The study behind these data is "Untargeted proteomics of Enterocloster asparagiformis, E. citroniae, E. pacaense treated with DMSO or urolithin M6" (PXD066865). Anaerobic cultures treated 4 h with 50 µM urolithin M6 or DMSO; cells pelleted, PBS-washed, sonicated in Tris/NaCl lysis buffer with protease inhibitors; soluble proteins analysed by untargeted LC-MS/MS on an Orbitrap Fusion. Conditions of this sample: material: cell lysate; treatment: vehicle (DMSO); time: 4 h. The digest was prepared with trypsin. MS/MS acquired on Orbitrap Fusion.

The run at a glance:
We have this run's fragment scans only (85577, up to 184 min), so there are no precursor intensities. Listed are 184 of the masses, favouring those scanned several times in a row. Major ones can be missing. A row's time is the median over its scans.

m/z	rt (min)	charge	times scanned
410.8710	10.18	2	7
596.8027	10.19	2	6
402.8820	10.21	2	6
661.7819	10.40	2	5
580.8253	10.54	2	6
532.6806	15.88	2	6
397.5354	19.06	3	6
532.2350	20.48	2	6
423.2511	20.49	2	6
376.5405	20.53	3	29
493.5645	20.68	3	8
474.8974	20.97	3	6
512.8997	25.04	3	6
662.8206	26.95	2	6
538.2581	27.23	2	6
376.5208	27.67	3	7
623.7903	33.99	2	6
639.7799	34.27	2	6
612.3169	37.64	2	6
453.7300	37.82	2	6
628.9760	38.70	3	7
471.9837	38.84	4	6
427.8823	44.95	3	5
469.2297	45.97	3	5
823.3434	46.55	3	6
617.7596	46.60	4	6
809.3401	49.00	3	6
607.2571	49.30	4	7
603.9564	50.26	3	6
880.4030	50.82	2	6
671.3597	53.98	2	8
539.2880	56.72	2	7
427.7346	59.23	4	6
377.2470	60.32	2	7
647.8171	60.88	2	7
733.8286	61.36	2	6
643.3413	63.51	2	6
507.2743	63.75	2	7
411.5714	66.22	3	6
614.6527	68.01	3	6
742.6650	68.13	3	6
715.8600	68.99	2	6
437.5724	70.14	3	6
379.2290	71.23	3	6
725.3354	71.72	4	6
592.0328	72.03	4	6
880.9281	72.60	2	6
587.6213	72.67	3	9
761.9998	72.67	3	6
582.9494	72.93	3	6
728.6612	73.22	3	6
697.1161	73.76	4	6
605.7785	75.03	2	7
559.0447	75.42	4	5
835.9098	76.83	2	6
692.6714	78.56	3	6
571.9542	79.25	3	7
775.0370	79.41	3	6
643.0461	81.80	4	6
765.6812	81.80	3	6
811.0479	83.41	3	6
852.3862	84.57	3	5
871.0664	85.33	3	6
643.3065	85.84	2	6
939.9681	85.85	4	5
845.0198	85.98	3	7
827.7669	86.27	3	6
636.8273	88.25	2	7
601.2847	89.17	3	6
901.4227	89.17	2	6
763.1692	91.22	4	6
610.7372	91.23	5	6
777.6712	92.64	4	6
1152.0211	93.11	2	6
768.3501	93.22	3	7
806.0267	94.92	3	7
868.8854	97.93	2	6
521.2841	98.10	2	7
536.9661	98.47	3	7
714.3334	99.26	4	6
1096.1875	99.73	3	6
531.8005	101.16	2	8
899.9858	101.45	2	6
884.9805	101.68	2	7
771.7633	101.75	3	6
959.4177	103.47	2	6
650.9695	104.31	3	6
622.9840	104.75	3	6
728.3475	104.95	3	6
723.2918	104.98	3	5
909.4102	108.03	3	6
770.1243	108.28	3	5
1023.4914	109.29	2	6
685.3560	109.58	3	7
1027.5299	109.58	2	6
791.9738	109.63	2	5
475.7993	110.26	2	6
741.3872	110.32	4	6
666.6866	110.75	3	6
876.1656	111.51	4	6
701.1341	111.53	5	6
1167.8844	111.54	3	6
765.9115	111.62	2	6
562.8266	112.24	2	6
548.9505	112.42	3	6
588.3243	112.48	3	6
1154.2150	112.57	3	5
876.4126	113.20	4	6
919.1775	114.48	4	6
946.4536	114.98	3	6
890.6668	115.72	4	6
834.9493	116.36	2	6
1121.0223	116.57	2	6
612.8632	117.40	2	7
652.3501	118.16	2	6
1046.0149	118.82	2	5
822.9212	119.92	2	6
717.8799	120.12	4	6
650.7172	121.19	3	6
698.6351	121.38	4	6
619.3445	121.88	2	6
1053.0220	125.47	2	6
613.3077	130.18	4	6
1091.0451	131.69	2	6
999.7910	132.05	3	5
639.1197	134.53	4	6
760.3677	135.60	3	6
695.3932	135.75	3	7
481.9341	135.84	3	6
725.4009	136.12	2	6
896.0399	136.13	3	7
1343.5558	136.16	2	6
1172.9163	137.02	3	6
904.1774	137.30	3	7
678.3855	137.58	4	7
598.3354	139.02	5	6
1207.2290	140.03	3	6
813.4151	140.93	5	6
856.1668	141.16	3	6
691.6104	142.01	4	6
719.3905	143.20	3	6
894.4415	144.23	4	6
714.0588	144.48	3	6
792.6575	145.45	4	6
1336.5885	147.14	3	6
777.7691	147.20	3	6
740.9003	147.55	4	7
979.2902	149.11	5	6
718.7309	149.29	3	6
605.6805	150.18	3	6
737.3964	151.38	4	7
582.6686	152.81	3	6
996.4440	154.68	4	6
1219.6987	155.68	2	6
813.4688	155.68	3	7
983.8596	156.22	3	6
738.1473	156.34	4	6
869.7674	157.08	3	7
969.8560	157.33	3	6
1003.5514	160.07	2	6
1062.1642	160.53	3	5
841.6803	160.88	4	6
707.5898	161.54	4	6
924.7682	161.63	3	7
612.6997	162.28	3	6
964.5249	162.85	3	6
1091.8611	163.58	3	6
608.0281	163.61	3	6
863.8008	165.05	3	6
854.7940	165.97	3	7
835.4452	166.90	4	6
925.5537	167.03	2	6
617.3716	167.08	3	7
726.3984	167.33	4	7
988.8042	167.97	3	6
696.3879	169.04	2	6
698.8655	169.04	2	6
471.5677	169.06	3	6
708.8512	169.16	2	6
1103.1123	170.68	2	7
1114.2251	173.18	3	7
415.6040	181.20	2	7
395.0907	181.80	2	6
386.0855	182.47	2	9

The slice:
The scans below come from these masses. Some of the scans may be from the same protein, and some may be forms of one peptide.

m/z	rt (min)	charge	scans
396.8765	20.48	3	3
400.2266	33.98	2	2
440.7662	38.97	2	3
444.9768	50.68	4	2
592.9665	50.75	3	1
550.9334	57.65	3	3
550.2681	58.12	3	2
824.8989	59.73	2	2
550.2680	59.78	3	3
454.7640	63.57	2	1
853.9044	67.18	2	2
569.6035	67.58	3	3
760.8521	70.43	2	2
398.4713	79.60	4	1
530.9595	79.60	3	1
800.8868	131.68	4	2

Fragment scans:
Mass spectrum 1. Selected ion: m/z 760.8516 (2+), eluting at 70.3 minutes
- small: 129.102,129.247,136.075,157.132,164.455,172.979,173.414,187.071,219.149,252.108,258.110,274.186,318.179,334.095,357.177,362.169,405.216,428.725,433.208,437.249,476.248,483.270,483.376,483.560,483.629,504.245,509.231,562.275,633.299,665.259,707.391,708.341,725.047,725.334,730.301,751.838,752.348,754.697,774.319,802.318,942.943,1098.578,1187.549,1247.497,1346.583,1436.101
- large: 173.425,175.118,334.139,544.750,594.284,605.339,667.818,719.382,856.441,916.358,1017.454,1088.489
Peak identities: 175.118 [y1 +R], 274.186 [y2 +V], 437.249 [y3 +Y], 605.339 [y5 +PA], 719.382 [y6 +N], 856.441 [y7 +H], 428.725 [y7^2+], 1017.454 [y8 +C[+58.0055]], 509.231 [y8^2+], 1088.489 [y9 +A], 544.750 [y9^2+], 594.284 [y10^2+ +V], 667.818 [y11^2+ +F], 725.334 [y12^2+ +D], 187.071 [b2 +AD], 334.139 [b3 +F], 433.208 [b4 +V], 504.245 [b5 +A], 665.259 [b6 +C[+58.0055]], 802.318 [b7 +H], 916.358 [b8 +N], 1346.583 [b12], 405.216 [a4], 476.248 [a5], 774.319 [a7], 751.838 [precursor-18^2+], 252.108 [HN internal], 318.179 [FVA internal], 362.169 [DFV internal], 136.075 [imm. Y]
Ranked matches: {"ADFVAC[+58.0055]HNPAYVR": "90%"}
Protein: Pyruvate:ferredoxin oxidoreductase (nifJ, A0A3E2VL12, Enterocloster citroniae)

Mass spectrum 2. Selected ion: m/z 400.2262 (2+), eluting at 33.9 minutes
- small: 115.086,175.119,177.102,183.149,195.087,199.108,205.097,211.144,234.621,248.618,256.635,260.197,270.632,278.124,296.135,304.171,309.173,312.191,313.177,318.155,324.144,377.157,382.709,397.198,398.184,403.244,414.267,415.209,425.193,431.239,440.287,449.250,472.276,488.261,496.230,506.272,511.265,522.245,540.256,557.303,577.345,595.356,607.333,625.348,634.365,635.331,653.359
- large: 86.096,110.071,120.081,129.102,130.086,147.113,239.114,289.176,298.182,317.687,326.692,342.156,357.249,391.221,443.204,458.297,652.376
Peak identities: 147.113 [y1 +K], 260.197 [y2 +I], 357.249 [y3 +P], 458.297 [y4 +T], 595.356 [y5 +H], 298.182 [y5^2+], 652.376 [y6 +G], 326.692 [y6^2+], 205.097 [b2 +FG], 342.156 [b3 +H], 443.204 [b4 +T], 540.256 [b5 +P], 270.632 [b5^2+], 129.102 [y1-18], 130.086 [y1-17], 440.287 [y4-18], 577.345 [y5-18], 289.176 [y5-18^2+], 634.365 [y6-18], 317.687 [y6-18^2+], 324.144 [b3-18], 425.193 [b4-18], 522.245 [b5-18], 635.331 [b6-18], 177.102 [a2], 415.209 [a4], 391.221 [precursor-18^2+], 183.149 [PI-28 internal], 195.087 [GH internal], 199.108 [TP internal], 211.144 [PI internal], 239.114 [HT internal], 278.124 [GHT-18 internal], 296.135 [GHT internal], 312.191 [TPI internal], 449.250 [HTPI internal], 86.096 [imm. L/I], 110.071 [imm. H], 120.081 [imm. F]
Ranked matches: {"FGHTPIK": "99%"}
Protein: Pyruvate:ferredoxin oxidoreductase (nifJ, A0A3E2VL12, Enterocloster citroniae)

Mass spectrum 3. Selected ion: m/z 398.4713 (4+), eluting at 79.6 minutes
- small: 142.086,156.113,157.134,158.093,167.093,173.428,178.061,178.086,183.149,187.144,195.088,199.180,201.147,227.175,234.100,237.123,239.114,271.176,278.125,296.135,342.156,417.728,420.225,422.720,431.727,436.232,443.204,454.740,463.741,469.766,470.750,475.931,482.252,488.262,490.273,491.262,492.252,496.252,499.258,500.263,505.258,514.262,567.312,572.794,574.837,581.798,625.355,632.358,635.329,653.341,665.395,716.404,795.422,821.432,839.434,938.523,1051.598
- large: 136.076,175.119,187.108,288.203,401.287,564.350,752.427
Against scan 2, the neutral mass is about 791.42 Da heavier. Shared peaks include that scan's b3 and b4. Moved by the same mass: scan 2's y1 to 938.523 (y7 here), y2 to 1051.598 (y8 here).
Peak identities: 175.119 [y1 +R], 288.203 [y2 +I], 401.287 [y3 +L], 201.147 [y3^2+], 564.350 [y4 +Y], 665.395 [y5 +T], 752.427 [y6 +S], 938.523 [y7 +K(+58.01)], 469.766 [y7^2+], 1051.598 [y8 +I], 574.837 [y9^2+ +P], 625.355 [y10^2+ +T], 342.156 [b3 +FGH], 443.204 [b4 +T], 653.341 [b6 +PI], 839.434 [b7 +K(+58.01)], 420.225 [b7^2+], 463.741 [b8^2+ +S], 514.262 [b9^2+ +T], 158.093 [y1-17], 271.176 [y2-17], 635.329 [b6-18], 821.432 [b7-18], 454.740 [b8-18^2+], 505.258 [b9-18^2+], 167.093 [GH-28 internal], 195.088 [GH internal], 199.180 [LI-28 internal], 227.175 [LI internal], 239.114 [HT internal], 278.125 [GHT-18 internal], 296.135 [GHT internal], 136.076 [imm. Y]
Ranked matches: {"FGHTPIK(+58.01)STYLIR": "75%", "something unlisted": "25%"}
Protein: Pyruvate:ferredoxin oxidoreductase (nifJ, A0A3E2VL12, Enterocloster citroniae), if the peptide is right

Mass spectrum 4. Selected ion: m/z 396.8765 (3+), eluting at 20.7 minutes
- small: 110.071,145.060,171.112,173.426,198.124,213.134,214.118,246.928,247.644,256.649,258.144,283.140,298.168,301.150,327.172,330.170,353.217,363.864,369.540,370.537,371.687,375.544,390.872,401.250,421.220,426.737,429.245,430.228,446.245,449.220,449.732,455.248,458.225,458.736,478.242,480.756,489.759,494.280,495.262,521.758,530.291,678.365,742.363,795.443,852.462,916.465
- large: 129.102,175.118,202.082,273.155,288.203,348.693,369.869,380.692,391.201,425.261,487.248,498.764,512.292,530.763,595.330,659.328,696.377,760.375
Peak identities: 175.118 [y1 +R], 288.203 [y2 +L], 425.261 [y3 +H], 213.134 [y3^2+], 512.292 [y4 +S], 256.649 [y4^2+], 659.328 [y5 +M(+15.99)], 330.170 [y5^2+], 760.375 [y6 +T], 380.692 [y6^2+], 430.228 [y7^2+ +V], 916.465 [y8 +G], 458.736 [y8^2+], 487.248 [y9^2+ +G], 530.763 [y10^2+ +S], 273.155 [b3 +KSG], 429.245 [b5 +GV], 530.291 [b6 +T], 494.280 [y4-18], 495.262 [y4-17], 247.644 [y4-18^2+], 595.330 [y5-64], 298.168 [y5-64^2+], 696.377 [y6-64], 742.363 [y6-18], 348.693 [y6-64^2+], 371.687 [y6-18^2+], 795.443 [y7-64], 421.220 [y7-18^2+], 852.462 [y8-64], 426.737 [y8-64^2+], 449.732 [y8-18^2+], 455.248 [y9-64^2+], 478.242 [y9-18^2+], 498.764 [y10-64^2+], 521.758 [y10-18^2+], 198.124 [b2-18], 401.250 [a5], 375.544 [precursor-64^3+], 390.872 [precursor-18^3+], 391.201 [precursor-17^3+], 145.060 [SG internal], 202.082 [SGG internal], 214.118 [GGV internal], 258.144 [GVT internal], 301.150 [SGGV internal], 110.071 [imm. H]
Ranked matches: {"KSGGVTM(+15.99)SHLR": "99%"}
Protein: Pyruvate:ferredoxin oxidoreductase (nifJ, A0A3E2VL12, Enterocloster citroniae)

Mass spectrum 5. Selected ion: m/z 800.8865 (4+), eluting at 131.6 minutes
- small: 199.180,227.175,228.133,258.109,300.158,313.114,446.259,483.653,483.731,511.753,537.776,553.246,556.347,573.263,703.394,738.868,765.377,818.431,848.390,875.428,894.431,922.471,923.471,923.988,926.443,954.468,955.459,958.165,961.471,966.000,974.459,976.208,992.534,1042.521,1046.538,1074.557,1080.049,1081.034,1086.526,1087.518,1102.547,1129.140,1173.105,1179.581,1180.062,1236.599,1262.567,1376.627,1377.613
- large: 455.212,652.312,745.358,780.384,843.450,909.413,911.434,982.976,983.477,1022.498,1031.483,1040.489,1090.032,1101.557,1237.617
Peak identities: 446.259 [y4], 703.394 [y6 +KE], 818.431 [y7 +D], 1101.557 [y9 +PW], 1262.567 [y10 +C[+58.0055]], 1376.627 [y11 +N], 745.358 [y12^2+ +L], 875.428 [y14^2+ +FL], 954.468 [y16^2+ +GT], 982.976 [y17^2+ +G], 1040.489 [y18^2+ +D], 1090.032 [y19^2+ +V], 553.246 [b4], 652.312 [b5 +V], 780.384 [b6 +Q], 909.413 [b7 +E], 455.212 [b7^2+], 1022.498 [b8 +L], 511.753 [b8^2+], 1236.599 [b10 +VD], 974.459 [y17-17^2+], 1031.483 [y18-18^2+], 1081.034 [y19-18^2+], 961.471 [b17-17^2+], 199.180 [LL-28 internal], 227.175 [LL internal], 228.133 [VQ internal], 258.109 [QE internal], 300.158 [EGL internal], 983.477 [y17^2+ iso1]
Ranked matches: {"KYNM[+15.9949]VQELVDGGTFLLNC[+58.0055]PWDKEGLEK": "90%"}
Protein: Pyruvate:ferredoxin oxidoreductase (nifJ, A0A3E2VL12, Enterocloster citroniae)

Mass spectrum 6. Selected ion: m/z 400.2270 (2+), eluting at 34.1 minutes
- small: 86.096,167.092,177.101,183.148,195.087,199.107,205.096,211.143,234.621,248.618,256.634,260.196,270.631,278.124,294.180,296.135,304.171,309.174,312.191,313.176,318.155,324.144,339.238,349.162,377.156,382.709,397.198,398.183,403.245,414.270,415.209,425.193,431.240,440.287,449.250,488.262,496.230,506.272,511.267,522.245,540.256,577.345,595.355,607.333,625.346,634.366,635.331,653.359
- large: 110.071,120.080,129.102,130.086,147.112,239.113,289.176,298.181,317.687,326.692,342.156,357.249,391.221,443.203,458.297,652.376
The same precursor as scan 2 and at about the same time. Shared peaks include that scan's y1, y2, y3, y4, y5, y5^2+, y6 and y6^2+.
Peak identities: 147.112 [y1 +K], 260.196 [y2 +I], 357.249 [y3 +P], 458.297 [y4 +T], 595.355 [y5 +H], 298.181 [y5^2+], 652.376 [y6 +G], 326.692 [y6^2+], 205.096 [b2 +FG], 342.156 [b3 +H], 443.203 [b4 +T], 540.256 [b5 +P], 270.631 [b5^2+], 129.102 [y1-18], 130.086 [y1-17], 339.238 [y3-18], 440.287 [y4-18], 577.345 [y5-18], 289.176 [y5-18^2+], 634.366 [y6-18], 317.687 [y6-18^2+], 324.144 [b3-18], 425.193 [b4-18], 522.245 [b5-18], 635.331 [b6-18], 177.101 [a2], 415.209 [a4], 391.221 [precursor-18^2+], 167.092 [GH-28 internal], 183.148 [PI-28 internal], 195.087 [GH internal], 199.107 [TP internal], 211.143 [PI internal], 239.113 [HT internal], 278.124 [GHT-18 internal], 294.180 [TPI-18 internal], 296.135 [GHT internal], 312.191 [TPI internal], 449.250 [HTPI internal], 86.096 [imm. L/I], 110.071 [imm. H], 120.080 [imm. F]
Ranked matches: {"FGHTPIK": "99%"}
Protein: Pyruvate:ferredoxin oxidoreductase (nifJ, A0A3E2VL12, Enterocloster citroniae)

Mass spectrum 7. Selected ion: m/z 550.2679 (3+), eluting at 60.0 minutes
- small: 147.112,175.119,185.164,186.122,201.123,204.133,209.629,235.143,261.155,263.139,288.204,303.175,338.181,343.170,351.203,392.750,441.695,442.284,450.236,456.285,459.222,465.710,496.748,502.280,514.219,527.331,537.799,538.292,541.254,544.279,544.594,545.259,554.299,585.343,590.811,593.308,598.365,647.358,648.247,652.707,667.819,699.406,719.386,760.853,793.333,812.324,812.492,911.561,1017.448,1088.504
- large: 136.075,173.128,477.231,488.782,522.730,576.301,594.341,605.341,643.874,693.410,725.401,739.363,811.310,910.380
Against scan 1, this peptide measures about 128.09 Da heavier. Recurring here: scan 1's y1, y5, y6, y8, y9 and y11^2+.
Peak identities: 175.119 [y1 +R], 605.341 [y5], 303.175 [y5^2+], 719.386 [y6 +N], 1017.448 [y8 +C[+58.0055]H], 1088.504 [y9 +A], 667.819 [y11^2+ +FV], 760.853 [y13^2+ +AD], 465.710 [b8^2+], 522.730 [b9^2+ +N], 544.279 [b5-17], 514.219 [b9-17^2+], 544.594 [precursor-17^3+], 136.075 [imm. Y]
Ranked matches: {"KADFVAC[+58.0055]HNPAYVR": "90%"}
Protein: Pyruvate:ferredoxin oxidoreductase (nifJ, A0A3E2VL12, Enterocloster citroniae)

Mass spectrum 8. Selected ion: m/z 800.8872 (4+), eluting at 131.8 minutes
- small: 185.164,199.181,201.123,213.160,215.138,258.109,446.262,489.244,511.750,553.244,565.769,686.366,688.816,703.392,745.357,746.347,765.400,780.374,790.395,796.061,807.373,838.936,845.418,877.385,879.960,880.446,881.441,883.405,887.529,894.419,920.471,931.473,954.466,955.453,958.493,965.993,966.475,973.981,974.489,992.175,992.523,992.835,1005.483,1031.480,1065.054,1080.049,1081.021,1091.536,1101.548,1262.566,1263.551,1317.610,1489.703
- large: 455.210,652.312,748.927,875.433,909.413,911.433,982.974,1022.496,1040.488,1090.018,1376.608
Same precursor as scan 5 and at about the same time. Shared peaks include scan 5's y10, y11, y12^2+, y14^2+, y16^2+, y17^2+, y18^2+ and y19^2+.
Peak identities: 446.262 [y4], 703.392 [y6 +KE], 1101.548 [y9 +PWD], 1262.566 [y10 +C[+58.0055]], 1376.608 [y11 +N], 688.816 [y11^2+], 1489.703 [y12 +L], 745.357 [y12^2+], 875.433 [y14^2+ +FL], 954.466 [y16^2+ +GT], 982.974 [y17^2+ +G], 1040.488 [y18^2+ +D], 1090.018 [y19^2+ +V], 553.244 [b4], 652.312 [b5 +V], 780.374 [b6 +Q], 909.413 [b7 +E], 455.210 [b7^2+], 1022.496 [b8 +L], 511.750 [b8^2+], 686.366 [y6-17], 973.981 [y17-18^2+], 1031.480 [y18-18^2+], 1081.021 [y19-18^2+], 489.244 [b4-64], 845.418 [b7-64], 958.493 [b8-64], 1005.483 [b8-17], 185.164 [LV-28 internal], 213.160 [LV internal], 258.109 [QE internal], 974.489 [y17-18^2+ iso1]
Ranked matches: {"KYNM[+15.9949]VQELVDGGTFLLNC[+58.0055]PWDKEGLEK": "90%"}
Protein: Pyruvate:ferredoxin oxidoreductase (nifJ, A0A3E2VL12, Enterocloster citroniae)

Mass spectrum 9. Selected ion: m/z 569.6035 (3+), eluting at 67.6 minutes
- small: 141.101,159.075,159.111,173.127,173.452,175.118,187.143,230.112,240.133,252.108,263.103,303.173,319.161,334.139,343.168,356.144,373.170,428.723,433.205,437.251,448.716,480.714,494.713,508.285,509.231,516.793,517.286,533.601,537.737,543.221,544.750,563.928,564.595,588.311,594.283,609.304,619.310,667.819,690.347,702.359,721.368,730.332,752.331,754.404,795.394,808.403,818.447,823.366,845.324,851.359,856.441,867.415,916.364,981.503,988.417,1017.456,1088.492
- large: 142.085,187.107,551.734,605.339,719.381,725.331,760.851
Peak identities: 175.118 [y1 +R], 437.251 [y3 +YV], 508.285 [y4 +A], 605.339 [y5 +P], 303.173 [y5^2+], 719.381 [y6 +N], 856.441 [y7 +H], 428.723 [y7^2+], 1017.456 [y8 +C[+58.0055]], 509.231 [y8^2+], 1088.492 [y9 +A], 544.750 [y9^2+], 594.283 [y10^2+ +V], 667.819 [y11^2+ +F], 725.331 [y12^2+ +D], 760.851 [y13^2+ +A], 373.170 [b3 +K[+58.0055]AD], 619.310 [b5 +FV], 690.347 [b6 +A], 851.359 [b7 +C[+58.0055]], 988.417 [b8 +H], 494.713 [b8^2+], 551.734 [b9^2+ +N], 588.311 [y5-17], 702.359 [y6-17], 752.331 [y13-17^2+], 240.133 [b2-18], 356.144 [b3-17], 252.108 [b4-17^2+], 543.221 [b9-17^2+], 159.111 [a1], 823.366 [a7], 563.928 [precursor-17^3+], 263.103 [DF internal], 334.139 [ADF internal], 433.205 [ADFV internal]
Ranked matches: {"K[+58.0055]ADFVAC[+58.0055]HNPAYVR": "40%", "something unlisted": "60%"}
Protein: Pyruvate:ferredoxin oxidoreductase (nifJ, A0A3E2VL12, Enterocloster citroniae), if the peptide is right

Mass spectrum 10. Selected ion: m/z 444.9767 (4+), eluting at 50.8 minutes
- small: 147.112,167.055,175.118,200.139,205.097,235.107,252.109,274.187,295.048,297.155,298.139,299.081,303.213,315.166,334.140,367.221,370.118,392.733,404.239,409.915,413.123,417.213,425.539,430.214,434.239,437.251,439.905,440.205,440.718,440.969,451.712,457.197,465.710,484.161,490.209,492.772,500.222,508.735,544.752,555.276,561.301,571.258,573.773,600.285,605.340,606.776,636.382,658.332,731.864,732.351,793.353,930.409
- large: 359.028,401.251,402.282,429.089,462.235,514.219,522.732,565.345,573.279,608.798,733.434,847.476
Relative to scan 7, this peptide measures about 128.10 Da heavier. Recurring here: scan 7's b8^2+ and b9^2+. Shifted by that mass, divided by the ion's charge: that scan's y1 to 303.213 (y2 here), y5 to 733.434 (y6 here), y5^2+ to 367.221 (y6^2+ here), y6 to 847.476 (y7 here), y11^2+ to 731.864 (y12^2+ here).
Peak identities: 147.112 [y1 +K], 303.213 [y2 +R], 402.282 [y3 +V], 565.345 [y4 +Y], 636.382 [y5 +A], 733.434 [y6 +P], 367.221 [y6^2+], 847.476 [y7 +N], 492.772 [y8^2+ +H], 573.279 [y9^2+ +C[+58.0055]], 608.798 [y10^2+ +A], 658.332 [y11^2+ +V], 731.864 [y12^2+ +F], 200.139 [b2 +KA], 315.166 [b3 +D], 462.235 [b4 +F], 561.301 [b5 +V], 793.353 [b7 +AC[+58.0055]], 930.409 [b8 +H], 465.710 [b8^2+], 522.732 [b9^2+ +N], 571.258 [b10^2+ +P], 606.776 [b11^2+ +A], 600.285 [y10-17^2+], 297.155 [b3-18], 298.139 [b3-17], 457.197 [b8-17^2+], 514.219 [b9-17^2+], 434.239 [a4], 440.718 [precursor-17^4+], 235.107 [AY internal], 252.109 [HN internal], 299.081 [C[+58.0055]H internal], 334.140 [ADF internal], 370.118 [AC[+58.0055]H internal], 413.123 [C[+58.0055]HN internal], 484.161 [AC[+58.0055]HN internal], 440.969 [precursor-17^4+ iso1]
Ranked matches: {"KADFVAC[+58.0055]HNPAYVRK": "90%"}
Protein: Pyruvate:ferredoxin oxidoreductase (nifJ, A0A3E2VL12, Enterocloster citroniae)

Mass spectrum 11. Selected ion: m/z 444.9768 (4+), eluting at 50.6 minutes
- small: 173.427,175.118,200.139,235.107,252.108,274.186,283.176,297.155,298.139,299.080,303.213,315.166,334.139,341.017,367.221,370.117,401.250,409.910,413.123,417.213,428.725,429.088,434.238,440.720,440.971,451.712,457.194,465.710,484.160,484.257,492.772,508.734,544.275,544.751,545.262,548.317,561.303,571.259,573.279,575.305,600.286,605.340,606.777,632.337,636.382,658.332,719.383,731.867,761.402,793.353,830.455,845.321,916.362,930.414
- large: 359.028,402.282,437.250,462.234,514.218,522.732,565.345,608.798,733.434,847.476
Same precursor as scan 10 and at about the same time. Shared peaks include scan 10's y6, y6^2+, y7, y8^2+, y9^2+, y10^2+, y11^2+ and y12^2+.
Peak identities: 303.213 [y2 +RK], 402.282 [y3 +V], 565.345 [y4 +Y], 283.176 [y4^2+], 636.382 [y5 +A], 733.434 [y6 +P], 367.221 [y6^2+], 847.476 [y7 +N], 492.772 [y8^2+ +H], 573.279 [y9^2+ +C[+58.0055]], 608.798 [y10^2+ +A], 658.332 [y11^2+ +V], 731.867 [y12^2+ +F], 200.139 [b2 +KA], 315.166 [b3 +D], 462.234 [b4 +F], 561.303 [b5 +V], 632.337 [b6 +A], 793.353 [b7 +C[+58.0055]], 930.414 [b8 +H], 465.710 [b8^2+], 522.732 [b9^2+ +N], 571.259 [b10^2+ +P], 606.777 [b11^2+ +A], 548.317 [y4-17], 830.455 [y7-17], 484.257 [y8-17^2+], 600.286 [y10-17^2+], 297.155 [b3-18], 298.139 [b3-17], 457.194 [b8-17^2+], 514.218 [b9-17^2+], 434.238 [a4], 440.720 [precursor-17^4+], 235.107 [AY internal], 252.108 [HN internal], 299.080 [C[+58.0055]H internal], 334.139 [ADF internal], 370.117 [AC[+58.0055]H internal], 413.123 [C[+58.0055]HN internal], 484.160 [AC[+58.0055]HN internal], 440.971 [precursor-17^4+ iso1]
Ranked matches: {"KADFVAC[+58.0055]HNPAYVRK": "90%"}
Protein: Pyruvate:ferredoxin oxidoreductase (nifJ, A0A3E2VL12, Enterocloster citroniae)

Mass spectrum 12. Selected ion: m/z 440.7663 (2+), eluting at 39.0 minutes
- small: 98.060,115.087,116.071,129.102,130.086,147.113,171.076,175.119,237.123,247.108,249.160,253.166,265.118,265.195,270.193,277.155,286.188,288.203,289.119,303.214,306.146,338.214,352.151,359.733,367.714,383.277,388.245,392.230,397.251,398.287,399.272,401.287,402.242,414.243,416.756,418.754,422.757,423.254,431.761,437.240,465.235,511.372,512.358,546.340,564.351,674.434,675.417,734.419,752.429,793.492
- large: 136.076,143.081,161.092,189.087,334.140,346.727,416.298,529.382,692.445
Peak identities: 147.113 [y1 +K], 303.214 [y2 +R], 416.298 [y3 +I], 529.382 [y4 +L], 265.195 [y4^2+], 692.445 [y5 +Y], 346.727 [y5^2+], 793.492 [y6 +T], 397.251 [y6^2+], 189.087 [b2 +ST], 352.151 [b3 +Y], 465.235 [b4 +L], 734.419 [b6 +IR], 367.714 [b6^2+], 129.102 [y1-18], 130.086 [y1-17], 286.188 [y2-17], 398.287 [y3-18], 399.272 [y3-17], 511.372 [y4-18], 512.358 [y4-17], 675.417 [y5-17], 338.214 [y5-17^2+], 388.245 [y6-18^2+], 171.076 [b2-18], 334.140 [b3-18], 161.092 [a2], 437.240 [a4], 431.761 [precursor-18^2+], 237.123 [TY-28 internal], 247.108 [TY-18 internal], 249.160 [YL-28 internal], 265.118 [TY internal], 270.193 [IR internal], 277.155 [YL internal], 383.277 [LIR internal], 546.340 [YLIR internal], 136.076 [imm. Y]
Ranked matches: {"STYLIRK": "99%"}
Protein: Pyruvate:ferredoxin oxidoreductase (nifJ, A0A3E2VL12, Enterocloster citroniae)

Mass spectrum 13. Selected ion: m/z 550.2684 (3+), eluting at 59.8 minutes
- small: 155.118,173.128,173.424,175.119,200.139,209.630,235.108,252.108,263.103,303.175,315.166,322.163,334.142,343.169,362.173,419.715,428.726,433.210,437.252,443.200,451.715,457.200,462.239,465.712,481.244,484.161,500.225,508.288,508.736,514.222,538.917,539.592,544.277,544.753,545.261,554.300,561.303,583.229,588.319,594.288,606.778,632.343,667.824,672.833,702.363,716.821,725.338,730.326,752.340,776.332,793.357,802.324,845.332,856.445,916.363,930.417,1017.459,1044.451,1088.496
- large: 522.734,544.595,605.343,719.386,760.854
Same precursor as scan 7 and at about the same time. Shared peaks include scan 7's y1, y5, y5^2+, y6, y8, y9, y11^2+ and y13^2+.
Peak identities: 175.119 [y1 +R], 437.252 [y3 +YV], 508.288 [y4 +A], 605.343 [y5 +P], 303.175 [y5^2+], 719.386 [y6 +N], 856.445 [y7 +H], 428.726 [y7^2+], 1017.459 [y8 +C[+58.0055]], 1088.496 [y9 +A], 544.753 [y9^2+], 594.288 [y10^2+ +V], 667.824 [y11^2+ +F], 725.338 [y12^2+ +D], 760.854 [y13^2+ +A], 200.139 [b2 +KA], 315.166 [b3 +D], 462.239 [b4 +F], 561.303 [b5 +V], 632.343 [b6 +A], 793.357 [b7 +C[+58.0055]], 930.417 [b8 +H], 465.712 [b8^2+], 1044.451 [b9 +N], 522.734 [b9^2+], 606.778 [b11^2+ +PA], 588.319 [y5-17], 702.363 [y6-17], 716.821 [y12-17^2+], 752.340 [y13-17^2+], 544.277 [b5-17], 776.332 [b7-17], 457.200 [b8-17^2+], 514.222 [b9-17^2+], 544.595 [precursor-17^3+], 235.108 [AY internal], 252.108 [HN internal], 263.103 [DF internal], 334.142 [ADF internal], 362.173 [DFV internal], 433.210 [ADFV internal], 484.161 [AC[+58.0055]HN internal]
Ranked matches: {"KADFVAC[+58.0055]HNPAYVR": "90%"}
Protein: Pyruvate:ferredoxin oxidoreductase (nifJ, A0A3E2VL12, Enterocloster citroniae)

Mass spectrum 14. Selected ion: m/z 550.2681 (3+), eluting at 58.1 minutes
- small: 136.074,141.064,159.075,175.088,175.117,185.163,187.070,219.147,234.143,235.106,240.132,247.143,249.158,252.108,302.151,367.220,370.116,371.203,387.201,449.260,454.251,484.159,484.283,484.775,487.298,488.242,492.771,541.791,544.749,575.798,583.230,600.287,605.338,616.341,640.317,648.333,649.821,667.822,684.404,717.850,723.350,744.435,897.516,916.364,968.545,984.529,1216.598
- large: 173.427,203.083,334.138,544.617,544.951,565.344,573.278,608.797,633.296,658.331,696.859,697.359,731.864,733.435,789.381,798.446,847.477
Compared with scan 1, the neutral mass is about 128.09 Da heavier. The peaks in common include scan 1's b2, b3 and b8. Moved by the same mass, divided by the ion's charge: scan 1's y3 to 565.344 (y4 here), y5 to 733.435 (y6 here), y6 to 847.477 (y7 here), y7 to 984.529 (y8 here), y7^2+ to 492.771 (y8^2+ here).
Peak identities: 565.344 [y4], 733.435 [y6 +PA], 367.220 [y6^2+], 847.477 [y7 +N], 984.529 [y8 +H], 492.771 [y8^2+], 573.278 [y9^2+ +C[+58.0055]], 1216.598 [y10 +A], 608.797 [y10^2+], 658.331 [y11^2+ +V], 731.864 [y12^2+ +F], 488.242 [y12^3+], 789.381 [y13^2+ +D], 187.070 [b2 +AD], 334.138 [b3 +F], 916.364 [b8], 600.287 [y10-17^2+], 649.821 [y11-17^2+], 723.350 [y12-17^2+], 159.075 [a2], 219.147 [FV-28 internal], 235.106 [AY internal], 247.143 [FV internal], 252.108 [HN internal], 370.116 [AC[+58.0055]H internal], 484.159 [AC[+58.0055]HN internal], 136.074 [imm. Y]
Ranked matches: {"ADFVAC[+58.0055]HNPAYVRK": "90%"}
Protein: Pyruvate:ferredoxin oxidoreductase (nifJ, A0A3E2VL12, Enterocloster citroniae)

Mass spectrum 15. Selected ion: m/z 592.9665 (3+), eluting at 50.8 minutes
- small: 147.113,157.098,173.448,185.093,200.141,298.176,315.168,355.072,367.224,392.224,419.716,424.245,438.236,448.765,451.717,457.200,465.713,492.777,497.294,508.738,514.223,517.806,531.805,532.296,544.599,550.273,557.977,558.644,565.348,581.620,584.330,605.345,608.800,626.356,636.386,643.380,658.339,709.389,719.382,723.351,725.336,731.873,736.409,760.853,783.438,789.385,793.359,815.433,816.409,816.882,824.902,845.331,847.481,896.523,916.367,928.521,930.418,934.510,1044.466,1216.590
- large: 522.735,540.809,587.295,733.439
Same neutral mass as scan 10, in a different charge state and at about the same time. Recurring here: scan 10's y5, y6, y6^2+, y7, y8^2+, y10^2+, y11^2+ and y12^2+.
Peak identities: 147.113 [y1 +K], 565.348 [y4 +YVR], 636.386 [y5 +A], 733.439 [y6 +P], 367.224 [y6^2+], 847.481 [y7 +N], 424.245 [y7^2+], 492.777 [y8^2+ +H], 1216.590 [y10 +AC[+58.0055]], 608.800 [y10^2+], 658.339 [y11^2+ +V], 731.873 [y12^2+ +F], 789.385 [y13^2+ +D], 824.902 [y14^2+ +A], 550.273 [y14^3+], 200.141 [b2 +KA], 315.168 [b3 +D], 793.359 [b7], 930.418 [b8 +H], 465.713 [b8^2+], 1044.466 [b9 +N], 522.735 [b9^2+], 723.351 [y12-17^2+], 457.200 [b8-17^2+], 514.223 [b9-17^2+], 587.295 [precursor-17^3+]
Ranked matches: {"KADFVAC[+58.0055]HNPAYVRK": "90%"}
Protein: Pyruvate:ferredoxin oxidoreductase (nifJ, A0A3E2VL12, Enterocloster citroniae)

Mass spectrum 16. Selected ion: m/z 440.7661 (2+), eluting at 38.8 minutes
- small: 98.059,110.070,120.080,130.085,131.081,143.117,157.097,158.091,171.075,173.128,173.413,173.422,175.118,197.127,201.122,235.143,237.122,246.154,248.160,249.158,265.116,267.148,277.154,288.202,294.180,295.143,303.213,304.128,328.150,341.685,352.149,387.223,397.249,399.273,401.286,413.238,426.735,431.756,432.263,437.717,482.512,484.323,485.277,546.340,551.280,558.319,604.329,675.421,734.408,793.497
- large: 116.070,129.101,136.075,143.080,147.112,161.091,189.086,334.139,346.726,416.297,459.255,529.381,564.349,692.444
The same precursor as scan 12 and at about the same time. Shared peaks include scan 12's y1, y2, y3, y4, y5, y5^2+, y6 and y6^2+.
Peak identities: 147.112 [y1 +K], 303.213 [y2 +R], 416.297 [y3 +I], 529.381 [y4 +L], 692.444 [y5 +Y], 346.726 [y5^2+], 793.497 [y6 +T], 397.249 [y6^2+], 189.086 [b2 +ST], 352.149 [b3 +Y], 129.101 [y1-18], 130.085 [y1-17], 399.273 [y3-17], 675.421 [y5-17], 171.075 [b2-18], 334.139 [b3-18], 161.091 [a2], 431.756 [precursor-18^2+], 237.122 [TY-28 internal], 249.158 [YL-28 internal], 265.116 [TY internal], 277.154 [YL internal], 546.340 [YLIR internal], 136.075 [imm. Y]
Ranked matches: {"STYLIRK": "99%"}
Protein: Pyruvate:ferredoxin oxidoreductase (nifJ, A0A3E2VL12, Enterocloster citroniae)

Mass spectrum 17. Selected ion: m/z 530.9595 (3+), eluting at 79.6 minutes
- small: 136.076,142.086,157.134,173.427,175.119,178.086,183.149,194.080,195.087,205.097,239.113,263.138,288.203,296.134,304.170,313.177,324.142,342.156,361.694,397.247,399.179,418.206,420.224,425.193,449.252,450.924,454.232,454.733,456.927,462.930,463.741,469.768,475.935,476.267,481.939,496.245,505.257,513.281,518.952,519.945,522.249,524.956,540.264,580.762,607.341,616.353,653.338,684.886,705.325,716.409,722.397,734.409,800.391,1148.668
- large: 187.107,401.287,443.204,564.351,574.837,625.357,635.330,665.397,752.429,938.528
Against scan 6, this peptide measures about 791.42 Da heavier. Shared peaks include scan 6's b2, b3 and b4. Shifted by that mass, divided by the ion's charge: scan 6's y1 to 938.528 (y7 here), y3 to 1148.668 (y9 here), y6^2+ to 722.397 (y12^2+ here).
Peak identities: 175.119 [y1 +R], 288.203 [y2 +I], 401.287 [y3 +L], 564.351 [y4 +Y], 665.397 [y5 +T], 752.429 [y6 +S], 938.528 [y7 +K(+58.01)], 469.768 [y7^2+], 1148.668 [y9 +PI], 574.837 [y9^2+], 625.357 [y10^2+ +T], 462.930 [y11^3+ +H], 722.397 [y12^2+ +G], 481.939 [y12^3+], 205.097 [b2 +FG], 342.156 [b3 +H], 443.204 [b4 +T], 653.338 [b6 +PI], 420.224 [b7^2+ +K(+58.01)], 463.741 [b8^2+ +S], 616.353 [y10-18^2+], 684.886 [y11-18^2+], 324.142 [b3-18], 425.193 [b4-18], 522.249 [b5-18], 635.330 [b6-18], 454.733 [b8-18^2+], 505.257 [b9-18^2+], 524.956 [precursor-18^3+], 195.087 [GH internal], 239.113 [HT internal], 296.134 [GHT internal], 397.247 [PIK(+58.01) internal], 449.252 [HTPI internal], 136.076 [imm. Y]
Ranked matches: {"FGHTPIK(+58.01)STYLIR": "75%", "something unlisted": "25%"}
Protein: Pyruvate:ferredoxin oxidoreductase (nifJ, A0A3E2VL12, Enterocloster citroniae), if the peptide is right

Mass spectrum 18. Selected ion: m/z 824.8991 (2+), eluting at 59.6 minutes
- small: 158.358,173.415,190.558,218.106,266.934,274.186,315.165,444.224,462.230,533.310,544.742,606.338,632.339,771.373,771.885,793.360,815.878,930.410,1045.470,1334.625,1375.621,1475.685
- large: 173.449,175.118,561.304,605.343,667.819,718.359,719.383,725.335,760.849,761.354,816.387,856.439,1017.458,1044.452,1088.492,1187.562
Same neutral mass as scan 13, at another charge and at about the same time. The peaks in common include scan 13's y6, y7, y8, y9, y9^2+, y11^2+, y12^2+ and y13^2+.
Peak identities: 175.118 [y1 +R], 274.186 [y2 +V], 605.343 [y5 +PAY], 719.383 [y6 +N], 856.439 [y7 +H], 1017.458 [y8 +C[+58.0055]], 1088.492 [y9 +A], 544.742 [y9^2+], 1187.562 [y10 +V], 1334.625 [y11 +F], 667.819 [y11^2+], 725.335 [y12^2+ +D], 760.849 [y13^2+ +A], 315.165 [b3 +KAD], 462.230 [b4 +F], 561.304 [b5 +V], 632.339 [b6 +A], 793.360 [b7 +C[+58.0055]], 930.410 [b8 +H], 1044.452 [b9 +N], 1375.621 [b12 +PAY], 444.224 [b4-18], 533.310 [a5], 816.387 [precursor-17^2+], 761.354 [y13^2+ iso1]
Ranked matches: {"KADFVAC[+58.0055]HNPAYVR": "90%"}
Protein: Pyruvate:ferredoxin oxidoreductase (nifJ, A0A3E2VL12, Enterocloster citroniae)

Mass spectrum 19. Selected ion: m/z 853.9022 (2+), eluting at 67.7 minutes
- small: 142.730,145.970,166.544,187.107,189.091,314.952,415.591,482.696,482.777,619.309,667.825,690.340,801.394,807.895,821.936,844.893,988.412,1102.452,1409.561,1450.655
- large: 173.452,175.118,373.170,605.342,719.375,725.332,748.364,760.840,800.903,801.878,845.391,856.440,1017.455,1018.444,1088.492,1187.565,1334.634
Peak identities: 175.118 [y1 +R], 605.342 [y5], 719.375 [y6 +N], 856.440 [y7 +H], 1017.455 [y8 +C[+58.0055]], 1088.492 [y9 +A], 1187.565 [y10 +V], 1334.634 [y11 +F], 667.825 [y11^2+], 725.332 [y12^2+ +D], 760.840 [y13^2+ +A], 373.170 [b3 +K[+58.0055]AD], 619.309 [b5 +FV], 690.340 [b6 +A], 988.412 [b8 +C[+58.0055]H], 1102.452 [b9 +N], 844.893 [precursor-18^2+], 845.391 [precursor-17^2+]
Ranked matches: {"K[+58.0055]ADFVAC[+58.0055]HNPAYVR": "40%", "something unlisted": "60%"}
Protein: Pyruvate:ferredoxin oxidoreductase (nifJ, A0A3E2VL12, Enterocloster citroniae), if the peptide is right

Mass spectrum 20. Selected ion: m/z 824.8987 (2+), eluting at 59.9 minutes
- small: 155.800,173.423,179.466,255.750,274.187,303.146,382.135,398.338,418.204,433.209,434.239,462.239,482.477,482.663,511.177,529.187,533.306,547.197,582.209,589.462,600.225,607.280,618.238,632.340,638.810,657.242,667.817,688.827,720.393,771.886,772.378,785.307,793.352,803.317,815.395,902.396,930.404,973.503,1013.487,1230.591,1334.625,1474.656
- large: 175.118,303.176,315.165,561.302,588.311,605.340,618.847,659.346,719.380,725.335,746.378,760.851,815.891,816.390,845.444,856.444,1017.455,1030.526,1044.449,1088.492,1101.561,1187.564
The same neutral mass as scan 13, at another charge and at about the same time. Recurring here: scan 13's y5, y6, y7, y8, y9, y11^2+, y12^2+ and y13^2+.
Peak identities: 175.118 [y1 +R], 274.187 [y2 +V], 605.340 [y5 +PAY], 719.380 [y6 +N], 856.444 [y7 +H], 1017.455 [y8 +C[+58.0055]], 1088.492 [y9 +A], 1187.564 [y10 +V], 1334.625 [y11 +F], 667.817 [y11^2+], 725.335 [y12^2+ +D], 760.851 [y13^2+ +A], 315.165 [b3 +KAD], 462.239 [b4 +F], 561.302 [b5 +V], 632.340 [b6 +A], 793.352 [b7 +C[+58.0055]], 930.404 [b8 +H], 1044.449 [b9 +N], 1474.656 [b13], 588.311 [y5-17], 434.239 [a4], 533.306 [a5], 815.891 [precursor-18^2+], 816.390 [precursor-17^2+], 433.209 [ADFV internal]
Ranked matches: {"KADFVAC[+58.0055]HNPAYVR": "90%"}
Protein: Pyruvate:ferredoxin oxidoreductase (nifJ, A0A3E2VL12, Enterocloster citroniae)

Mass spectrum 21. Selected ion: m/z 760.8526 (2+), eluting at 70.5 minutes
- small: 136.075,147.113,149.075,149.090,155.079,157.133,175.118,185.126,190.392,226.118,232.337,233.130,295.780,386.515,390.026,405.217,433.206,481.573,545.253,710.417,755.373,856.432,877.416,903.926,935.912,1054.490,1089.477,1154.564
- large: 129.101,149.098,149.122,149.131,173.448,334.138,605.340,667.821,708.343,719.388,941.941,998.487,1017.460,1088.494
Same precursor as scan 1 and at about the same time. Shared peaks include that scan's b4, y1, y5, y6, y7, y8, y9 and y11^2+.
Peak identities: 175.118 [y1 +R], 605.340 [y5], 719.388 [y6 +N], 856.432 [y7 +H], 1017.460 [y8 +C[+58.0055]], 1088.494 [y9 +A], 667.821 [y11^2+ +FV], 334.138 [b3 +ADF], 433.206 [b4 +V], 136.075 [imm. Y]
Ranked matches: {"ADFVAC[+58.0055]HNPAYVR": "90%"}
Protein: Pyruvate:ferredoxin oxidoreductase (nifJ, A0A3E2VL12, Enterocloster citroniae)

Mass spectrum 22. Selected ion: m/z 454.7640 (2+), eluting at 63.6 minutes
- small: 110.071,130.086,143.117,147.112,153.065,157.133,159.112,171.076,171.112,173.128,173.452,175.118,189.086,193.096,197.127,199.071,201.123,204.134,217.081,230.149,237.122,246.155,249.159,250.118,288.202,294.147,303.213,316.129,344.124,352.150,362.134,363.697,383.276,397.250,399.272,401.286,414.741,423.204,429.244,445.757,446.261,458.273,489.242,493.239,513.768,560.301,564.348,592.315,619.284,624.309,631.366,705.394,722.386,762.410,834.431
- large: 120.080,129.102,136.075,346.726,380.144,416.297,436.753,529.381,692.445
Relative to scan 12, this peptide measures about 28.00 Da heavier. Shared peaks include scan 12's y1, y2, y3, y4, y5, y5^2+ and y6^2+. Moved by the same mass: scan 12's b2 to 217.081, b3 to 380.144, b6 to 762.410.
Peak identities: 147.112 [y1 +K], 303.213 [y2 +R], 416.297 [y3 +I], 529.381 [y4 +L], 692.445 [y5 +Y], 346.726 [y5^2+], 397.250 [y6^2+ +T], 217.081 [b2 +(+27.99)-ST], 380.144 [b3 +Y], 762.410 [b6 +LIR], 129.102 [y1-18], 130.086 [y1-17], 399.272 [y3-17], 199.071 [b2-18], 362.134 [b3-18], 189.086 [a2], 352.150 [a3], 445.757 [precursor-18^2+], 383.276 [LIR internal], 136.075 [imm. Y], 446.261 [precursor-18^2+ iso1]
Ranked matches: {"(+27.99)-STYLIRK": "75%", "S(+27.99)TYLIRK": "15%"}
Protein: Pyruvate:ferredoxin oxidoreductase (nifJ, A0A3E2VL12, Enterocloster citroniae)

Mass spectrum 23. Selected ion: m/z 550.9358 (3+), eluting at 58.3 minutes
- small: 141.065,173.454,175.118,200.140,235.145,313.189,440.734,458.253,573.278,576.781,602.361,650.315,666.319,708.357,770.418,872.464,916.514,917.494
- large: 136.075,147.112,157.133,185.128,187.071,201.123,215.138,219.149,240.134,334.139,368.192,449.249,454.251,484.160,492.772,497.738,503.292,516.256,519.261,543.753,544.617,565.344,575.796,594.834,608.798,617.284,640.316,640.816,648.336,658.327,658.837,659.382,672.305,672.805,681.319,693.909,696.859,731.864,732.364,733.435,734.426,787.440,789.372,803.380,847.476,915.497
Peak identities: 147.112 [y1 +K], 565.344 [y4 +YVR], 733.435 [y6 +PA], 847.476 [y7 +N], 492.772 [y8^2+ +H], 573.278 [y9^2+ +C[+58.0055]], 608.798 [y10^2+ +A], 658.327 [y11^2+ +V], 731.864 [y12^2+ +F], 789.372 [y13^2+ +D], 187.071 [b2 +AD], 334.139 [b3 +F], 484.160 [AC[+58.0055]HN internal], 136.075 [imm. Y], 732.364 [y12^2+ iso1]
Ranked matches: {"ADFVAC[+58.0055]HNPAYVRK picked at isotope +2": "90%"}
Protein: Pyruvate:ferredoxin oxidoreductase (nifJ, A0A3E2VL12, Enterocloster citroniae)

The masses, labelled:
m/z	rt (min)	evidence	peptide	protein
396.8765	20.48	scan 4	KSGGVTM(+15.99)SHLR	nifJ
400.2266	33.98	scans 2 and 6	FGHTPIK	nifJ
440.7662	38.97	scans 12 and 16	STYLIRK	nifJ
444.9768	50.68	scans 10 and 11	KADFVAC[+58.0055]HNPAYVRK	nifJ
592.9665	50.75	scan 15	KADFVAC[+58.0055]HNPAYVRK	nifJ
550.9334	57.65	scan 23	ADFVAC[+58.0055]HNPAYVRK picked at isotope +2	nifJ
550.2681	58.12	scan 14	ADFVAC[+58.0055]HNPAYVRK	nifJ
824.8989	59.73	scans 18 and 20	KADFVAC[+58.0055]HNPAYVR	nifJ
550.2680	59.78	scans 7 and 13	KADFVAC[+58.0055]HNPAYVR	nifJ
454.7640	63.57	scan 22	(+27.99)-STYLIRK (site uncertain)	nifJ
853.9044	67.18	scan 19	K[+58.0055]ADFVAC[+58.0055]HNPAYVR (only a guess)	nifJ, if the peptide is right
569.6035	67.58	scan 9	K[+58.0055]ADFVAC[+58.0055]HNPAYVR (only a guess)	nifJ, if the peptide is right
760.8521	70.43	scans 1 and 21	ADFVAC[+58.0055]HNPAYVR	nifJ
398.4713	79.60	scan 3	FGHTPIK(+58.01)STYLIR (uncertain)	nifJ, if the peptide is right
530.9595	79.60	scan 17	FGHTPIK(+58.01)STYLIR (uncertain)	nifJ, if the peptide is right
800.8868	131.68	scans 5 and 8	KYNM[+15.9949]VQELVDGGTFLLNC[+58.0055]PWDKEGLEK	nifJ

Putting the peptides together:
- Scans 1, 2, 4, 5, 6, 7, 8, 10, 11, 12, 13, 14, 15, 16, 18, 20, 21, 22 and 23: 8 peptides of Pyruvate:ferredoxin oxidoreductase (nifJ, A0A3E2VL12, Enterocloster citroniae). These scans cover residues 455-519 of its 1178 residues. Scans 3, 9, 17 and 19 may belong here too.